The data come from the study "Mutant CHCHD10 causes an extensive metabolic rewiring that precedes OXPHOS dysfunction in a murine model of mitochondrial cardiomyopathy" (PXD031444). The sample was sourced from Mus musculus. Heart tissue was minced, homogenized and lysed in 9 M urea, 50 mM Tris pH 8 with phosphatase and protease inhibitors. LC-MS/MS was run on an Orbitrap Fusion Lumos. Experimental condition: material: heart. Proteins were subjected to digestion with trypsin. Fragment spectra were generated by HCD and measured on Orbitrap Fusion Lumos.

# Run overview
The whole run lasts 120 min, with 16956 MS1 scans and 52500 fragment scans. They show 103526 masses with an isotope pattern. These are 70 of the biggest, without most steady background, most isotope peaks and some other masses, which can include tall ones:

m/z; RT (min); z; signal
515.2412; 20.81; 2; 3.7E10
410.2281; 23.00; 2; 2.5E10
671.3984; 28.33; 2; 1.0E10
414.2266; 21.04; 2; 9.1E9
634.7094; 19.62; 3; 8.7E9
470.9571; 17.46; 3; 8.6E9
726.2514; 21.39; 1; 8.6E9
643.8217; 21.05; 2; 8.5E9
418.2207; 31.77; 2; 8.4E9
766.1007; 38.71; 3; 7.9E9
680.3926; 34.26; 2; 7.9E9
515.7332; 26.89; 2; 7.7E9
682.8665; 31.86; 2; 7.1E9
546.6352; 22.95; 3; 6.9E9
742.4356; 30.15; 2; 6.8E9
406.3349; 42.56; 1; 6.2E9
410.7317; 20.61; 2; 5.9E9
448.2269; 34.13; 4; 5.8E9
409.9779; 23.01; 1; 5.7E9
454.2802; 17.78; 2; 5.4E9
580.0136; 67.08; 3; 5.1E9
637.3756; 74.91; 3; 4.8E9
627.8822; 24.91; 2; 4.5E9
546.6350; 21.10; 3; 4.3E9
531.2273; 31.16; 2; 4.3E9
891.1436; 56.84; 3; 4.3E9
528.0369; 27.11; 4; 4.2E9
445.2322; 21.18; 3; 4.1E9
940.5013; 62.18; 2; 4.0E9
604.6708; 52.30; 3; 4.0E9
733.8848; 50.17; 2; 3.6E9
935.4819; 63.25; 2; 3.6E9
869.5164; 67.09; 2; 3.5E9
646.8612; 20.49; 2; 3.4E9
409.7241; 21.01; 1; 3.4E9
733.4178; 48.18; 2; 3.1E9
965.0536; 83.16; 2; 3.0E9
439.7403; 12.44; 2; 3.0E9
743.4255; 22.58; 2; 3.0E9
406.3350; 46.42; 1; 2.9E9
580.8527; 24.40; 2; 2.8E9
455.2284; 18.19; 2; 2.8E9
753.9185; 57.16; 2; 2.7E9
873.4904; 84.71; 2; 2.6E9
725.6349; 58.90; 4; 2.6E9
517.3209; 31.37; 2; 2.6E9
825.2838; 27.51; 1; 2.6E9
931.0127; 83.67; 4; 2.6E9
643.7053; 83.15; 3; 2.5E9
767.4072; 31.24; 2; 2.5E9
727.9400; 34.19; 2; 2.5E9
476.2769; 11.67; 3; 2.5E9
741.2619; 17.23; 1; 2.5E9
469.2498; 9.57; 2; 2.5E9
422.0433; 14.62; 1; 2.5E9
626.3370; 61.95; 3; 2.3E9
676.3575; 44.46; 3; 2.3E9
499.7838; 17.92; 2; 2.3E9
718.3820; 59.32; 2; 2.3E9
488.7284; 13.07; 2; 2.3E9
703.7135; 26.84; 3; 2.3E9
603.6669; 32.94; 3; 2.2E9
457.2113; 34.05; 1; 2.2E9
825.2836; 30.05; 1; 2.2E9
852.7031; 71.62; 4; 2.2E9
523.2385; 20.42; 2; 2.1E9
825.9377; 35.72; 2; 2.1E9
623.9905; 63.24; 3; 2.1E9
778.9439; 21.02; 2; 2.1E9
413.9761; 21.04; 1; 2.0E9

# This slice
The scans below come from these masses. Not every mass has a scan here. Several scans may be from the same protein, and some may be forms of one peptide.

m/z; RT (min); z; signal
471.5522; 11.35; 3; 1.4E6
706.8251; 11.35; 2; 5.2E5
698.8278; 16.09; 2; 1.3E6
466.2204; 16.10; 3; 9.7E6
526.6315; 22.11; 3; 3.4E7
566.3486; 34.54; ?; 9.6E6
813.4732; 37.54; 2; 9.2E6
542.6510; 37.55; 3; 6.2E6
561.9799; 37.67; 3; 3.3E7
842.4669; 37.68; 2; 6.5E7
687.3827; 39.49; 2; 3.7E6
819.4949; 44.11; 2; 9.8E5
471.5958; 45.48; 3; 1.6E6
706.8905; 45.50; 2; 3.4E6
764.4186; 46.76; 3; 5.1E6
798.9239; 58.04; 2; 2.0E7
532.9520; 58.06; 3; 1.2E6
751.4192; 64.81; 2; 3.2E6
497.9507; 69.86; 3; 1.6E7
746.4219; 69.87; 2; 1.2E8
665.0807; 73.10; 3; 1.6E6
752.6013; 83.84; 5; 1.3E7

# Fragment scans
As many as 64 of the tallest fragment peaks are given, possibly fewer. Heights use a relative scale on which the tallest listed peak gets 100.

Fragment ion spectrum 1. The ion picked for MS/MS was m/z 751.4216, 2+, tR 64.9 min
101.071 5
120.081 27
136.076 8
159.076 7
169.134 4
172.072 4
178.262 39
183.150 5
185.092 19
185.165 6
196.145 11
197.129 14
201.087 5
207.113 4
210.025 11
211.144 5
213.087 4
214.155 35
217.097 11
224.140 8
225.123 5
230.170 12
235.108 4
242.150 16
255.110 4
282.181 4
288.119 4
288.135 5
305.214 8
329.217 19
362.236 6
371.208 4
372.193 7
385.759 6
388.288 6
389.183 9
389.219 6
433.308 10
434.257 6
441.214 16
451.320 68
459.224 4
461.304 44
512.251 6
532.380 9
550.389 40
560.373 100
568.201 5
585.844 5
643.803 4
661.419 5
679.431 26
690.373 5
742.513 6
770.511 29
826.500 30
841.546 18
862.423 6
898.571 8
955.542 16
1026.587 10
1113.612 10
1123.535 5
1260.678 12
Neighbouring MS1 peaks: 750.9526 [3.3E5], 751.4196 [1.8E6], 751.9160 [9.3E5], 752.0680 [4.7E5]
Match: QIFSAEFEVK(+304.21)
Conf.: 90%
Peak annotations: 101.071 is a1, 120.081 is Imm-F, 214.155 is a2, 224.140 is b2-H2O, 225.123 is b2-NH3, 242.150 is b2, 288.119 is int. SAE, 305.214 is cleaved tag, 371.208 is b3-H2O, 372.193 is b3-NH3, 389.219 is b3, 433.308 is y1-H2O, 451.320 is y1, 459.224 is b4-NH3, 532.380 is y2-H2O, 550.389 is y2, 661.419 is y3-H2O, 679.431 is y3, 826.500 is y4, 955.542 is y5, 1026.587 is y6, 1113.612 is y7, 1260.678 is y8

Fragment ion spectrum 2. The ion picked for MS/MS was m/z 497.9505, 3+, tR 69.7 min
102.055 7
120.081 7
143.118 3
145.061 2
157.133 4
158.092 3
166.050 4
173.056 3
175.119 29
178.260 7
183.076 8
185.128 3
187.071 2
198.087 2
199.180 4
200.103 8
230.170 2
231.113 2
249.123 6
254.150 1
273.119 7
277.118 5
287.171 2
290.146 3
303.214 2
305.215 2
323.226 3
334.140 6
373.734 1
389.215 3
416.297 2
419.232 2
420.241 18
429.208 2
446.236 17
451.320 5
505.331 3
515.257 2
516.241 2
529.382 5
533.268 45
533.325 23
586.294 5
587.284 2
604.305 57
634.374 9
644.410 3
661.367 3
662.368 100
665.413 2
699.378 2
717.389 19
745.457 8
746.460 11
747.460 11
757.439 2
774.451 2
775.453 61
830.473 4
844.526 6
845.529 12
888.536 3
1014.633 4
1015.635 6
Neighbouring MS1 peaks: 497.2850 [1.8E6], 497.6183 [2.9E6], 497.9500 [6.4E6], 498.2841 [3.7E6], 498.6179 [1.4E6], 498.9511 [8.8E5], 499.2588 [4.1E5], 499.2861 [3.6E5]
Match: (+304.21)-DLELLASGVDR
Conf.: 99%
Peak annotations: 102.055 is Imm-E, 145.061 is int. SG, 157.133 is int. LA-CO, 158.092 is y1-NH3, 175.119 is y1, 185.128 is int. LA, 273.119 is y2-NH3, 290.146 is y2, 305.215 is cleaved tag, 389.215 is y3, 420.241 is b1, 429.208 is y4-NH3, 446.236 is y4, 505.331 is a2, 515.257 is y5-H2O, 516.241 is y5-NH3, 533.268 is y5, 533.325 is b2, 586.294 is y6-H2O, 587.284 is y6-NH3, 604.305 is y6, 634.374 is a3, 662.368 is b3, 699.378 is y7-H2O, 717.389 is y7, 747.460 is a4, 757.439 is b4-H2O, 775.453 is b4, 830.473 is y8, 888.536 is b5

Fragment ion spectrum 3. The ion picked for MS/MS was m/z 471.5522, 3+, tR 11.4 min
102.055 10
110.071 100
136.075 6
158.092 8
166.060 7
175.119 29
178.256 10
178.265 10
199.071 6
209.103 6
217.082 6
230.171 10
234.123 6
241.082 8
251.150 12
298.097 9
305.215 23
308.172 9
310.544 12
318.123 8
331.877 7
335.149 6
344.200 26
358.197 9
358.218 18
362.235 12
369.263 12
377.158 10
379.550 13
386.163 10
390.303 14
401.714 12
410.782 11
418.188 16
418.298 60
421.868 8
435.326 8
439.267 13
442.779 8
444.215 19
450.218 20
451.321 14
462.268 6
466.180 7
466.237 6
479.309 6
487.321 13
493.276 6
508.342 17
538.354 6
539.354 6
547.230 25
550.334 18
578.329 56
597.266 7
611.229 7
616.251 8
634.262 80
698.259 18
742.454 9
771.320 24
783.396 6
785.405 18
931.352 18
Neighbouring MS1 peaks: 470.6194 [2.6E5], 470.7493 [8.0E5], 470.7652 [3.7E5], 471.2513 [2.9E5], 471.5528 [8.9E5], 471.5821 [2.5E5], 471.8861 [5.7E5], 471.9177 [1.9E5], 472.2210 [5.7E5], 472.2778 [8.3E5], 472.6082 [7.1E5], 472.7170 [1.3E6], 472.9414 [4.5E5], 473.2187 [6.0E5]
Match: (+304.21)-LC(+57.02)HSEM(+15.99)C(+57.02)R
Conf.: 99%
Peak annotations: 102.055 is Imm-E, 110.071 is Imm-H, 158.092 is y1-NH3, 175.119 is y1, 305.215 is cleaved tag, 318.123 is y2-NH3, 335.149 is y2, 358.197 is b3++, 390.303 is a1, 401.714 is b4++, 418.188 is y3-CH4SO, 418.298 is b1, 450.218 is precursor-CH4SO+++, 466.237 is b5++, 547.230 is y4-CH4SO, 550.334 is a2, 578.329 is b2, 611.229 is y4, 634.262 is y5-CH4SO, 698.259 is y5, 771.320 is y6-CH4SO, 931.352 is y7-CH4SO

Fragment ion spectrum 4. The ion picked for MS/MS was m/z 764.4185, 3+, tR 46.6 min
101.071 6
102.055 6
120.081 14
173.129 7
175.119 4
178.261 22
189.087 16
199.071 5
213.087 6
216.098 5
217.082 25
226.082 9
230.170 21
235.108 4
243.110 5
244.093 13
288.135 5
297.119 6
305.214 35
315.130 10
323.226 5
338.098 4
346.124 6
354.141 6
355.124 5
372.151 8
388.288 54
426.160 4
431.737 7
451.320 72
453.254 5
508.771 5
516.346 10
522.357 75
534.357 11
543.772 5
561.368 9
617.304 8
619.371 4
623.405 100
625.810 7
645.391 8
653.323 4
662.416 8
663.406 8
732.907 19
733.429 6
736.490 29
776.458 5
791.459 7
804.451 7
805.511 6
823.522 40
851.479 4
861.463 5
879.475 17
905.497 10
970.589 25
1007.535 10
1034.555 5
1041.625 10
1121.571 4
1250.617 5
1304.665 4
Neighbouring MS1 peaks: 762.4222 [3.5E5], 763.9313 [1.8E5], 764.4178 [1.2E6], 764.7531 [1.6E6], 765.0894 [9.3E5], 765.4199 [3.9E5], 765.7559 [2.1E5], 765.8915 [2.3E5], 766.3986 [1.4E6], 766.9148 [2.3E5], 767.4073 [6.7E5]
Match: SEETK(+304.21)QNEAFSLTAK(+304.21)
Conf.: 99%
Peak annotations: 101.071 is Imm-Q, 102.055 is Imm-E, 120.081 is Imm-F, 189.087 is a2, 199.071 is b2-H2O, 216.098 is int. NE-CO, 217.082 is b2, 226.082 is int. NE-H2O, 235.108 is int. FS, 243.110 is int. QN, 244.093 is int. NE, 297.119 is int. NEA-H2O, 305.214 is cleaved tag, 315.130 is int. NEA, 346.124 is b3, 354.141 is int. QNE-H2O, 372.151 is int. QNE, 451.320 is y1, 516.346 is int. TK(+304.21)-H2O, 522.357 is y2, 534.357 is int. TK(+304.21), 561.368 is int. K(+304.21)Q, 617.304 is b8-NH3++, 623.405 is y3, 625.810 is b8++, 662.416 is int. TK(+304.21)Q, 736.490 is y4, 776.458 is int. TK(+304.21)QN, 791.459 is int. ETK(+304.21)Q, 804.451 is int. K(+304.21)QNE, 805.511 is y5-H2O, 823.522 is y5, 851.479 is a5, 861.463 is b5-H2O, 879.475 is b5, 970.589 is y6, 1007.535 is b6, 1041.625 is y7, 1121.571 is b7, 1250.617 is b8

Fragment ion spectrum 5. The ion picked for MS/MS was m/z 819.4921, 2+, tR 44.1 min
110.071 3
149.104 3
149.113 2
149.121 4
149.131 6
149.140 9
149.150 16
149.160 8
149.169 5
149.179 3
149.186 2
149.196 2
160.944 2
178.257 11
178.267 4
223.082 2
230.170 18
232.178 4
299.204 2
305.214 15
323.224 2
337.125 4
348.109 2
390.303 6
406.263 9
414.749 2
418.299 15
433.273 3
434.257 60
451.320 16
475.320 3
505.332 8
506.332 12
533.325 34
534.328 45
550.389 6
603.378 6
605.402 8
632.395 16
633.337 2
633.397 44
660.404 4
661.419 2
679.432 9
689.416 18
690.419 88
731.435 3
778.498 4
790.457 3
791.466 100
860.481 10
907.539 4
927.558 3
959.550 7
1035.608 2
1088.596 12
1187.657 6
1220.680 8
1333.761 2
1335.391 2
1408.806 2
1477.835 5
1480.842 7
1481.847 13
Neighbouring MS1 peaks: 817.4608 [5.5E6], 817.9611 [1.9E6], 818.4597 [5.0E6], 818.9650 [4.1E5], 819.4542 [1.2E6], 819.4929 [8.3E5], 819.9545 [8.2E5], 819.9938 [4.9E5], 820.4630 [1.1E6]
Match: (+304.21)-IGQQEVEVK(+304.21)
Conf.: 99%
Peak annotations: 305.214 is cleaved tag, 390.303 is a1, 418.299 is b1, 451.320 is y1, 475.320 is b2, 550.389 is y2, 603.378 is b3, 661.419 is y3-H2O, 679.432 is y3, 731.435 is b4, 778.498 is y4, 860.481 is b5, 907.539 is y5, 959.550 is b6, 1035.608 is y6, 1088.596 is b7, 1187.657 is b8, 1220.680 is y8

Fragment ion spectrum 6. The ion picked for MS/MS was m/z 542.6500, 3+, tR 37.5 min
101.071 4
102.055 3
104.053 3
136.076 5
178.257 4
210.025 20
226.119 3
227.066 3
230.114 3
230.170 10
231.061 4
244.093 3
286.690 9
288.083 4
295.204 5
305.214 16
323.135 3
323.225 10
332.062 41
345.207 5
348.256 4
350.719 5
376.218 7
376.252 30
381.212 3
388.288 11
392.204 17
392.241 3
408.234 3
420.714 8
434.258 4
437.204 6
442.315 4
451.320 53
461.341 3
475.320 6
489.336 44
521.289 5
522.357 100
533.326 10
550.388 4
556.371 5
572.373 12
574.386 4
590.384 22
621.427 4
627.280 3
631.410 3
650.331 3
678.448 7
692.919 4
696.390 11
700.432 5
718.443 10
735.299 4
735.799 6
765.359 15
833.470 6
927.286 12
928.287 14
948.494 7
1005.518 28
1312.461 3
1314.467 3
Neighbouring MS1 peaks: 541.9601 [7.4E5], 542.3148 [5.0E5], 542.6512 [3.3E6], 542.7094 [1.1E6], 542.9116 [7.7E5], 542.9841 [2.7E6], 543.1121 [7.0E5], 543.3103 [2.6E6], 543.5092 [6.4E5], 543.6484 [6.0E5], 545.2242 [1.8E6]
Match: (+304.21)-ALTQDDGVAK(+304.21)
Conf.: 99%
Peak annotations: 101.071 is Imm-Q, 230.114 is int. TQ, 231.061 is int. DD, 244.093 is int. QD, 288.083 is int. DDG, 305.214 is cleaved tag, 348.256 is a1, 376.252 is b1, 451.320 is y1, 461.341 is a2, 489.336 is b2, 522.357 is y2, 572.373 is b3-H2O, 590.384 is b3, 621.427 is y3, 678.448 is y4, 700.432 is b4-H2O, 718.443 is b4, 833.470 is b5, 948.494 is b6, 1005.518 is b7

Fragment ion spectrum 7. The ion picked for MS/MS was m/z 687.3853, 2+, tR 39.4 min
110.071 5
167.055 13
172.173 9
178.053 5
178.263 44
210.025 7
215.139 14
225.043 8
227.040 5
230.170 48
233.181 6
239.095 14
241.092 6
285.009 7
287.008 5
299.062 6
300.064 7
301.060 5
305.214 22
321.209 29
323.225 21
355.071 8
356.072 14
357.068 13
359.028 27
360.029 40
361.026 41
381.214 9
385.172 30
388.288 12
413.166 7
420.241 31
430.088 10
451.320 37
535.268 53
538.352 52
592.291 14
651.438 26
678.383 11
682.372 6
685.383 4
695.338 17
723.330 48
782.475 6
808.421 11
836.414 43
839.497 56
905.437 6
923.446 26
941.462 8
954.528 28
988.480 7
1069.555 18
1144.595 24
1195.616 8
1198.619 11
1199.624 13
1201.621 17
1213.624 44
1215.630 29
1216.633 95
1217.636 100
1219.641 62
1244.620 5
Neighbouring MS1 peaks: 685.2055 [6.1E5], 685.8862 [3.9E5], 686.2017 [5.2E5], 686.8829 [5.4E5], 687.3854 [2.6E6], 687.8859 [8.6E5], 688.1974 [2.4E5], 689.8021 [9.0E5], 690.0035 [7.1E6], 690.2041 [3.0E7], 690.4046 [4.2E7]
Match: (+304.21)-DDGMLSK(+304.21)
Conf.: 99%
Peak annotations: 305.214 is cleaved tag, 420.241 is b1, 451.320 is y1, 535.268 is b2, 538.352 is y2, 592.291 is b3, 651.438 is y3, 678.383 is precursor-H2O++, 695.338 is a4, 723.330 is b4, 782.475 is y4, 808.421 is a5, 836.414 is b5, 839.497 is y5, 905.437 is b6-H2O, 923.446 is b6, 954.528 is y6

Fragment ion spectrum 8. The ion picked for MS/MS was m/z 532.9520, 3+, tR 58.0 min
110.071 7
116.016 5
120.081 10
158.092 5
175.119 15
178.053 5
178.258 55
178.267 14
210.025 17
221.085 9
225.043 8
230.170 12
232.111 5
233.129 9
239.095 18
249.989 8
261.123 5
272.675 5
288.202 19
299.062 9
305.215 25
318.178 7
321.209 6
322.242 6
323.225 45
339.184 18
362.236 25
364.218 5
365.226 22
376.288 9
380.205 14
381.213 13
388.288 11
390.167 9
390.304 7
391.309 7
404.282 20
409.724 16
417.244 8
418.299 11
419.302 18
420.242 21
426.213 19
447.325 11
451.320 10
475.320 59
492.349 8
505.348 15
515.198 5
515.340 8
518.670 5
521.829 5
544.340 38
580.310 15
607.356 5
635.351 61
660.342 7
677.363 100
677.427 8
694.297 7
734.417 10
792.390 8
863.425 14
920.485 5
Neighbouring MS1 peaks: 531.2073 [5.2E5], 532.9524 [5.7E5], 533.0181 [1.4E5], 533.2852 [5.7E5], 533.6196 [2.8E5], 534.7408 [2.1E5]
Match: (+304.21)-GIC(+57.02)VADPYEIR
Conf.: 99%
Peak annotations: 158.092 is y1-NH3, 175.119 is y1, 288.202 is y2, 305.215 is cleaved tag, 339.184 is y5++, 362.236 is b1, 390.167 is int. PYE, 417.244 is y3, 447.325 is a2, 475.320 is b2, 580.310 is y4, 607.356 is a3, 635.351 is b3, 677.363 is y5, 734.417 is b4, 792.390 is y6, 863.425 is y7, 920.485 is b6

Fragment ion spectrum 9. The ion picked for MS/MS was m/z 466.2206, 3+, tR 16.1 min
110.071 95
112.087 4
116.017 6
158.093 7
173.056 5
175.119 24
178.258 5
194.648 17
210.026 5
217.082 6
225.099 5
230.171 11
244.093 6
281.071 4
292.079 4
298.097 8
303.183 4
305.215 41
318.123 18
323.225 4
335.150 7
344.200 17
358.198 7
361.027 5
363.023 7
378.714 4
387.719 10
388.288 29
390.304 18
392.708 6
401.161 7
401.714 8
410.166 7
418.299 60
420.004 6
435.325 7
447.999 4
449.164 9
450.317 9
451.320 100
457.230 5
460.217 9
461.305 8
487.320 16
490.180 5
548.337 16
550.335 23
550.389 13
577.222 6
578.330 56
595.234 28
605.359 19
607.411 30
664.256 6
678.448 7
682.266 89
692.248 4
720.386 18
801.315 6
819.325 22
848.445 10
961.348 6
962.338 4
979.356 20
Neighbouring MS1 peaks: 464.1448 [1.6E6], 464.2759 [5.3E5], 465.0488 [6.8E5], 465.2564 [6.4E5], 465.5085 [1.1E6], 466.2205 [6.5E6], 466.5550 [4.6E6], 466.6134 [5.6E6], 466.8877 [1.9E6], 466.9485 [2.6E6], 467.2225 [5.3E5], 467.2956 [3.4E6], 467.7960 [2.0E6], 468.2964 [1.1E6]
Relative to scan 3, the neutral mass is about 15.99 Da lighter. Shared peaks include scan 3's b1, b2, b3++, b4++, y1 and y2. Shifted by that mass: that scan's y4 to 595.234, y5 to 682.266.
Match: (+304.21)-LC(+57.02)HSEMC(+57.02)R
Conf.: 99%
Peak annotations: 110.071 is Imm-H, 112.087 is Imm-R-NH3, 158.093 is y1-NH3, 175.119 is y1, 217.082 is int. SE, 225.099 is int. HS, 292.079 is int. MC(+57.02), 298.097 is int. C(+57.02)H, 305.215 is cleaved tag, 318.123 is y2-NH3, 335.150 is y2, 358.198 is b3++, 390.304 is a1, 392.708 is b4-H2O++, 401.161 is y6-H2O++, 401.714 is b4++, 410.166 is y6++, 418.299 is b1, 449.164 is y3-NH3, 457.230 is b5-H2O++, 460.217 is precursor-H2O+++, 490.180 is y7++, 550.335 is a2, 577.222 is y4-H2O, 578.330 is b2, 595.234 is y4, 664.256 is y5-H2O, 682.266 is y5, 801.315 is y6-H2O, 819.325 is y6, 961.348 is y7-H2O, 962.338 is y7-NH3, 979.356 is y7

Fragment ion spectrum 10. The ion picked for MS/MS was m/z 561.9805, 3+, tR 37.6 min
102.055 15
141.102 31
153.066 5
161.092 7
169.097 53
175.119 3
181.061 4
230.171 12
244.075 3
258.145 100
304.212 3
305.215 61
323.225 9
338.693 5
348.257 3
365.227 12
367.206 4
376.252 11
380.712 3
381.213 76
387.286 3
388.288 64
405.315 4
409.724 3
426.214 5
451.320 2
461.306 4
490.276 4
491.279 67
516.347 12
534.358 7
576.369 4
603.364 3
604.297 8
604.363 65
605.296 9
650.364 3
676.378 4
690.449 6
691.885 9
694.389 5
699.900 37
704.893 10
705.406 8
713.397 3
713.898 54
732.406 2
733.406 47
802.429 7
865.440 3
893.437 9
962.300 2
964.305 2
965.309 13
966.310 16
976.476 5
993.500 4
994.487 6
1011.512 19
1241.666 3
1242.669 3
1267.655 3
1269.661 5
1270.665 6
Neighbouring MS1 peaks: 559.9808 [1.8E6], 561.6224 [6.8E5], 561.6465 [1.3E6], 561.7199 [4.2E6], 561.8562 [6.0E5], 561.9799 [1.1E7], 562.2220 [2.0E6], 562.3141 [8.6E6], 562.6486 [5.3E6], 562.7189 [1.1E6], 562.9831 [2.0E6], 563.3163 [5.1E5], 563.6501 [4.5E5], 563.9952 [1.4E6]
Match: (+304.21)-ADLEC(+57.02)TK(+304.21)PAA
Conf.: 99%
Peak annotations: 102.055 is Imm-E, 141.102 is int. PA-CO, 161.092 is y2, 169.097 is int. PA, 258.145 is y3, 305.215 is cleaved tag, 348.257 is a1, 376.252 is b1, 491.279 is b2, 516.347 is int. TK(+304.21)-H2O, 534.358 is int. TK(+304.21), 576.369 is a3, 604.363 is b3, 676.378 is int. C(+57.02)TK(+304.21)-H2O, 690.449 is y4, 694.389 is int. C(+57.02)TK(+304.21), 704.893 is b7-H2O++, 705.406 is a4, 713.898 is b7++, 733.406 is b4, 865.440 is a5, 893.437 is b5, 976.476 is b6-H2O, 994.487 is b6

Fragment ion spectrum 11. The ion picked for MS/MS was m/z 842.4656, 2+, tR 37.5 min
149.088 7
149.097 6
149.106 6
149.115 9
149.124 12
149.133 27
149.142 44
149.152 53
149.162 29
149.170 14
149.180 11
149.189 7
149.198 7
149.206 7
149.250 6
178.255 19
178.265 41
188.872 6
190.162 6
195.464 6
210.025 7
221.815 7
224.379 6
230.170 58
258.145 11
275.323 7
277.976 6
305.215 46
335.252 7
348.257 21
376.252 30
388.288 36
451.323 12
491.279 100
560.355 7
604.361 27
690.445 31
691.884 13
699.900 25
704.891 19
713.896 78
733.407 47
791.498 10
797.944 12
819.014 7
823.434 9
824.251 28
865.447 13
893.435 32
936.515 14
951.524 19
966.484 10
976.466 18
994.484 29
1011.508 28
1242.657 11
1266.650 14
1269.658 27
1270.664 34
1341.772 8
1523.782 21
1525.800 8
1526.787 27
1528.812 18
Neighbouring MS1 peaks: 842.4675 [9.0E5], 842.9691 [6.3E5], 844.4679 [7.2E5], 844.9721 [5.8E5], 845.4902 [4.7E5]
The same neutral mass as scan 10, in a different charge state and at about the same time. Recurring here: that scan's b2, b3, b4, b5, b6, b7++, y3 and y4.
Match: (+304.21)-ADLEC(+57.02)TK(+304.21)PAA
Conf.: 99%
Peak annotations: 258.145 is y3, 305.215 is cleaved tag, 348.257 is a1, 376.252 is b1, 491.279 is b2, 604.361 is b3, 690.445 is y4, 704.891 is b7-H2O++, 713.896 is b7++, 733.407 is b4, 791.498 is y5, 797.944 is b9++, 823.434 is int. EC(+57.02)TK(+304.21), 865.447 is a5, 893.435 is b5, 951.524 is y6, 966.484 is a6, 976.466 is b6-H2O, 994.484 is b6

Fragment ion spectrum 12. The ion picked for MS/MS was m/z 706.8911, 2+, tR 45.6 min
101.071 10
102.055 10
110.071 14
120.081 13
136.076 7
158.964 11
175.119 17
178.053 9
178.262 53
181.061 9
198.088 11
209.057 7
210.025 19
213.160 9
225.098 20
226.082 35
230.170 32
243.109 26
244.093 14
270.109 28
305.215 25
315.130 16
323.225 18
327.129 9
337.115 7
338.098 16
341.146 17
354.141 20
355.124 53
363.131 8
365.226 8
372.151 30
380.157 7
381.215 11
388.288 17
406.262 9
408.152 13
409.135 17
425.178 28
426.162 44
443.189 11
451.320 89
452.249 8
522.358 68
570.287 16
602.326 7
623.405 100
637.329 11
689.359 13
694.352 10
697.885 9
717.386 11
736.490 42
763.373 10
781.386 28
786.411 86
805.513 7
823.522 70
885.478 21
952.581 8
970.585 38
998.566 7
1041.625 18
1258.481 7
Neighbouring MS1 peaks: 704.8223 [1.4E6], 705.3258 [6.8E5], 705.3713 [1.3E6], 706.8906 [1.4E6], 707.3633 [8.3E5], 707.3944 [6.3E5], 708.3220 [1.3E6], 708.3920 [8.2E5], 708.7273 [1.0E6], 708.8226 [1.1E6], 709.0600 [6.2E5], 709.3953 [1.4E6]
Against scan 4, the neutral mass is about 878.47 Da lighter. The peaks in common include scan 4's y1, y2, y3, y4, y5, y6 and y7. Moved by the same mass: scan 4's b7 to 243.109 (b2 here), b8 to 372.151 (b3 here).
Match: QNEAFSLTAK(+304.21)
Conf.: 99%
Peak annotations: 101.071 is a1, 102.055 is Imm-E, 120.081 is Imm-F, 225.098 is b2-H2O, 226.082 is b2-NH3, 243.109 is b2, 244.093 is int. NE, 305.215 is cleaved tag, 315.130 is int. NEA, 354.141 is b3-H2O, 355.124 is b3-NH3, 372.151 is b3, 425.178 is b4-H2O, 426.162 is b4-NH3, 443.189 is b4, 451.320 is y1, 522.358 is y2, 623.405 is y3, 697.885 is precursor-H2O++, 736.490 is y4, 805.513 is y5-H2O, 823.522 is y5, 952.581 is y6-H2O, 970.585 is y6, 1041.625 is y7

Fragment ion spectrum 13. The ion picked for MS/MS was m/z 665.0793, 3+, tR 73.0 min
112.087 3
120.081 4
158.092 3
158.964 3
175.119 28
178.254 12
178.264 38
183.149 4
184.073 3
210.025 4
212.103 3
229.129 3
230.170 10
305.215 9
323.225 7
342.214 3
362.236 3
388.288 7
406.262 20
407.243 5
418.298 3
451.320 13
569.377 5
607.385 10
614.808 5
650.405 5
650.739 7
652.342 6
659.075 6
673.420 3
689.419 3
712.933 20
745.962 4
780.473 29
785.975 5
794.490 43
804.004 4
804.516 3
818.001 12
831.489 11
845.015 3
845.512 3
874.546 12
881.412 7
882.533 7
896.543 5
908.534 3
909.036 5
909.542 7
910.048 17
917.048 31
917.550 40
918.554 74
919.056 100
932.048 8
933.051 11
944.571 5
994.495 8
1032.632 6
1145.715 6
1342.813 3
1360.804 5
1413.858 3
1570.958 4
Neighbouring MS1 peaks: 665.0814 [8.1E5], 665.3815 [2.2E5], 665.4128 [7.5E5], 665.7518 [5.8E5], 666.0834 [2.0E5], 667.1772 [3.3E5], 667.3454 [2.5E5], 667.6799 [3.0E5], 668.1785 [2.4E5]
Match: (+304.21)-TPLGSALLRPNPILAR
Conf.: 99%
Peak annotations: 112.087 is Imm-R-NH3, 158.092 is y1-NH3, 175.119 is y1, 229.129 is y2-NH3, 305.215 is cleaved tag, 342.214 is y6++, 406.262 is b1, 569.377 is y5, 607.385 is b9++, 659.075 is precursor-H2O+++, 673.420 is b4, 689.419 is y13++, 712.933 is b11++, 745.962 is y14++, 780.473 is y7, 785.975 is y15-NH3++, 794.490 is y15++, 818.001 is b13++, 831.489 is b6, 874.546 is b14++, 944.571 is b7, 1032.632 is y9-NH3, 1145.715 is y10-NH3, 1360.804 is y13-NH3

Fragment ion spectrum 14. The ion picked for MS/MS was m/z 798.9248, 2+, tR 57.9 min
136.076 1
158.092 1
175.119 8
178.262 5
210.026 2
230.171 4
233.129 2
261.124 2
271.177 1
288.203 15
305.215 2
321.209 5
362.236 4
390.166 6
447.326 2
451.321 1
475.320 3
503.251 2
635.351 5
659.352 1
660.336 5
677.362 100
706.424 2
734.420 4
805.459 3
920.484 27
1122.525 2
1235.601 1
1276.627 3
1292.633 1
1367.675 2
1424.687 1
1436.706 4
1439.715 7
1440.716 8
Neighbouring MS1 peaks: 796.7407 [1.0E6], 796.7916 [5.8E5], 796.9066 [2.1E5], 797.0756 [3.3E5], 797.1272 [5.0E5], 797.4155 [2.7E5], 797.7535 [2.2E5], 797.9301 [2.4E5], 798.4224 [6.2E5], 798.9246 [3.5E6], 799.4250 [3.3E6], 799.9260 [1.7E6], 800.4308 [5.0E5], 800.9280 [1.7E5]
Same neutral mass as scan 8, in a different charge state and at about the same time. Shared peaks include scan 8's b1, b2, b3, b4, b6, y1, y2 and y5.
Match: (+304.21)-GIC(+57.02)VADPYEIR
Conf.: 99%
Peak annotations: 136.076 is Imm-Y, 158.092 is y1-NH3, 175.119 is y1, 233.129 is int. PY-CO, 261.124 is int. PY, 271.177 is y2-NH3, 288.203 is y2, 305.215 is cleaved tag, 362.236 is b1, 390.166 is int. PYE, 447.326 is a2, 475.320 is b2, 503.251 is int. PYEI, 635.351 is b3, 659.352 is y5-H2O, 660.336 is y5-NH3, 677.362 is y5, 706.424 is a4, 734.420 is b4, 805.459 is b5, 920.484 is b6, 1122.525 is y9, 1235.601 is y10

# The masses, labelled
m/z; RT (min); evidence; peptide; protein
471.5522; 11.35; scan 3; (+304.21)-LC(+57.02)HSEM(+15.99)C(+57.02)R; C3
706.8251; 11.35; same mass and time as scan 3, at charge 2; (+304.21)-LC(+57.02)HSEM(+15.99)C(+57.02)R; C3
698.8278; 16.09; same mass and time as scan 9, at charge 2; (+304.21)-LC(+57.02)HSEMC(+57.02)R; C3
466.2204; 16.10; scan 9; (+304.21)-LC(+57.02)HSEMC(+57.02)R; C3
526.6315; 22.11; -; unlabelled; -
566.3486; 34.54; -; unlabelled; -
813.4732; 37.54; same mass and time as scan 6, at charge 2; (+304.21)-ALTQDDGVAK(+304.21); C3
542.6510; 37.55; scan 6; (+304.21)-ALTQDDGVAK(+304.21); C3
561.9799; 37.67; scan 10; (+304.21)-ADLEC(+57.02)TK(+304.21)PAA; C3
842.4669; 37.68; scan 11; (+304.21)-ADLEC(+57.02)TK(+304.21)PAA; C3
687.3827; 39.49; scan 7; (+304.21)-DDGMLSK(+304.21); C3
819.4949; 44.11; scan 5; (+304.21)-IGQQEVEVK(+304.21); C3
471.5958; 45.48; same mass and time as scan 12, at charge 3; QNEAFSLTAK(+304.21); C3
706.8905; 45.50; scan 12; QNEAFSLTAK(+304.21); C3
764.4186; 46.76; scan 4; SEETK(+304.21)QNEAFSLTAK(+304.21); C3
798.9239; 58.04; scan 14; (+304.21)-GIC(+57.02)VADPYEIR; C3
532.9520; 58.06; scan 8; (+304.21)-GIC(+57.02)VADPYEIR; C3
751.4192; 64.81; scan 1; QIFSAEFEVK(+304.21); C3
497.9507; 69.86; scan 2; (+304.21)-DLELLASGVDR; C3
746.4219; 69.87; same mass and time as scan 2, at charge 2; (+304.21)-DLELLASGVDR; C3
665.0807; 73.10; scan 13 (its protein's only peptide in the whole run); (+304.21)-TPLGSALLRPNPILAR; Nfkbib (rests on one peptide)
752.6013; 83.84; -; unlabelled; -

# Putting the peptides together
- Scans 1, 2, 3, 4, 5, 6, 7, 8, 9, 10, 11, 12 and 14: 10 peptides of Complement C3 (C3, P01027). These scans cover residues 217-226, 399-408, 657-666, 814-824, 905-913, 1321-1335, 1417-1427 and 1498-1512 of its 1663 residues.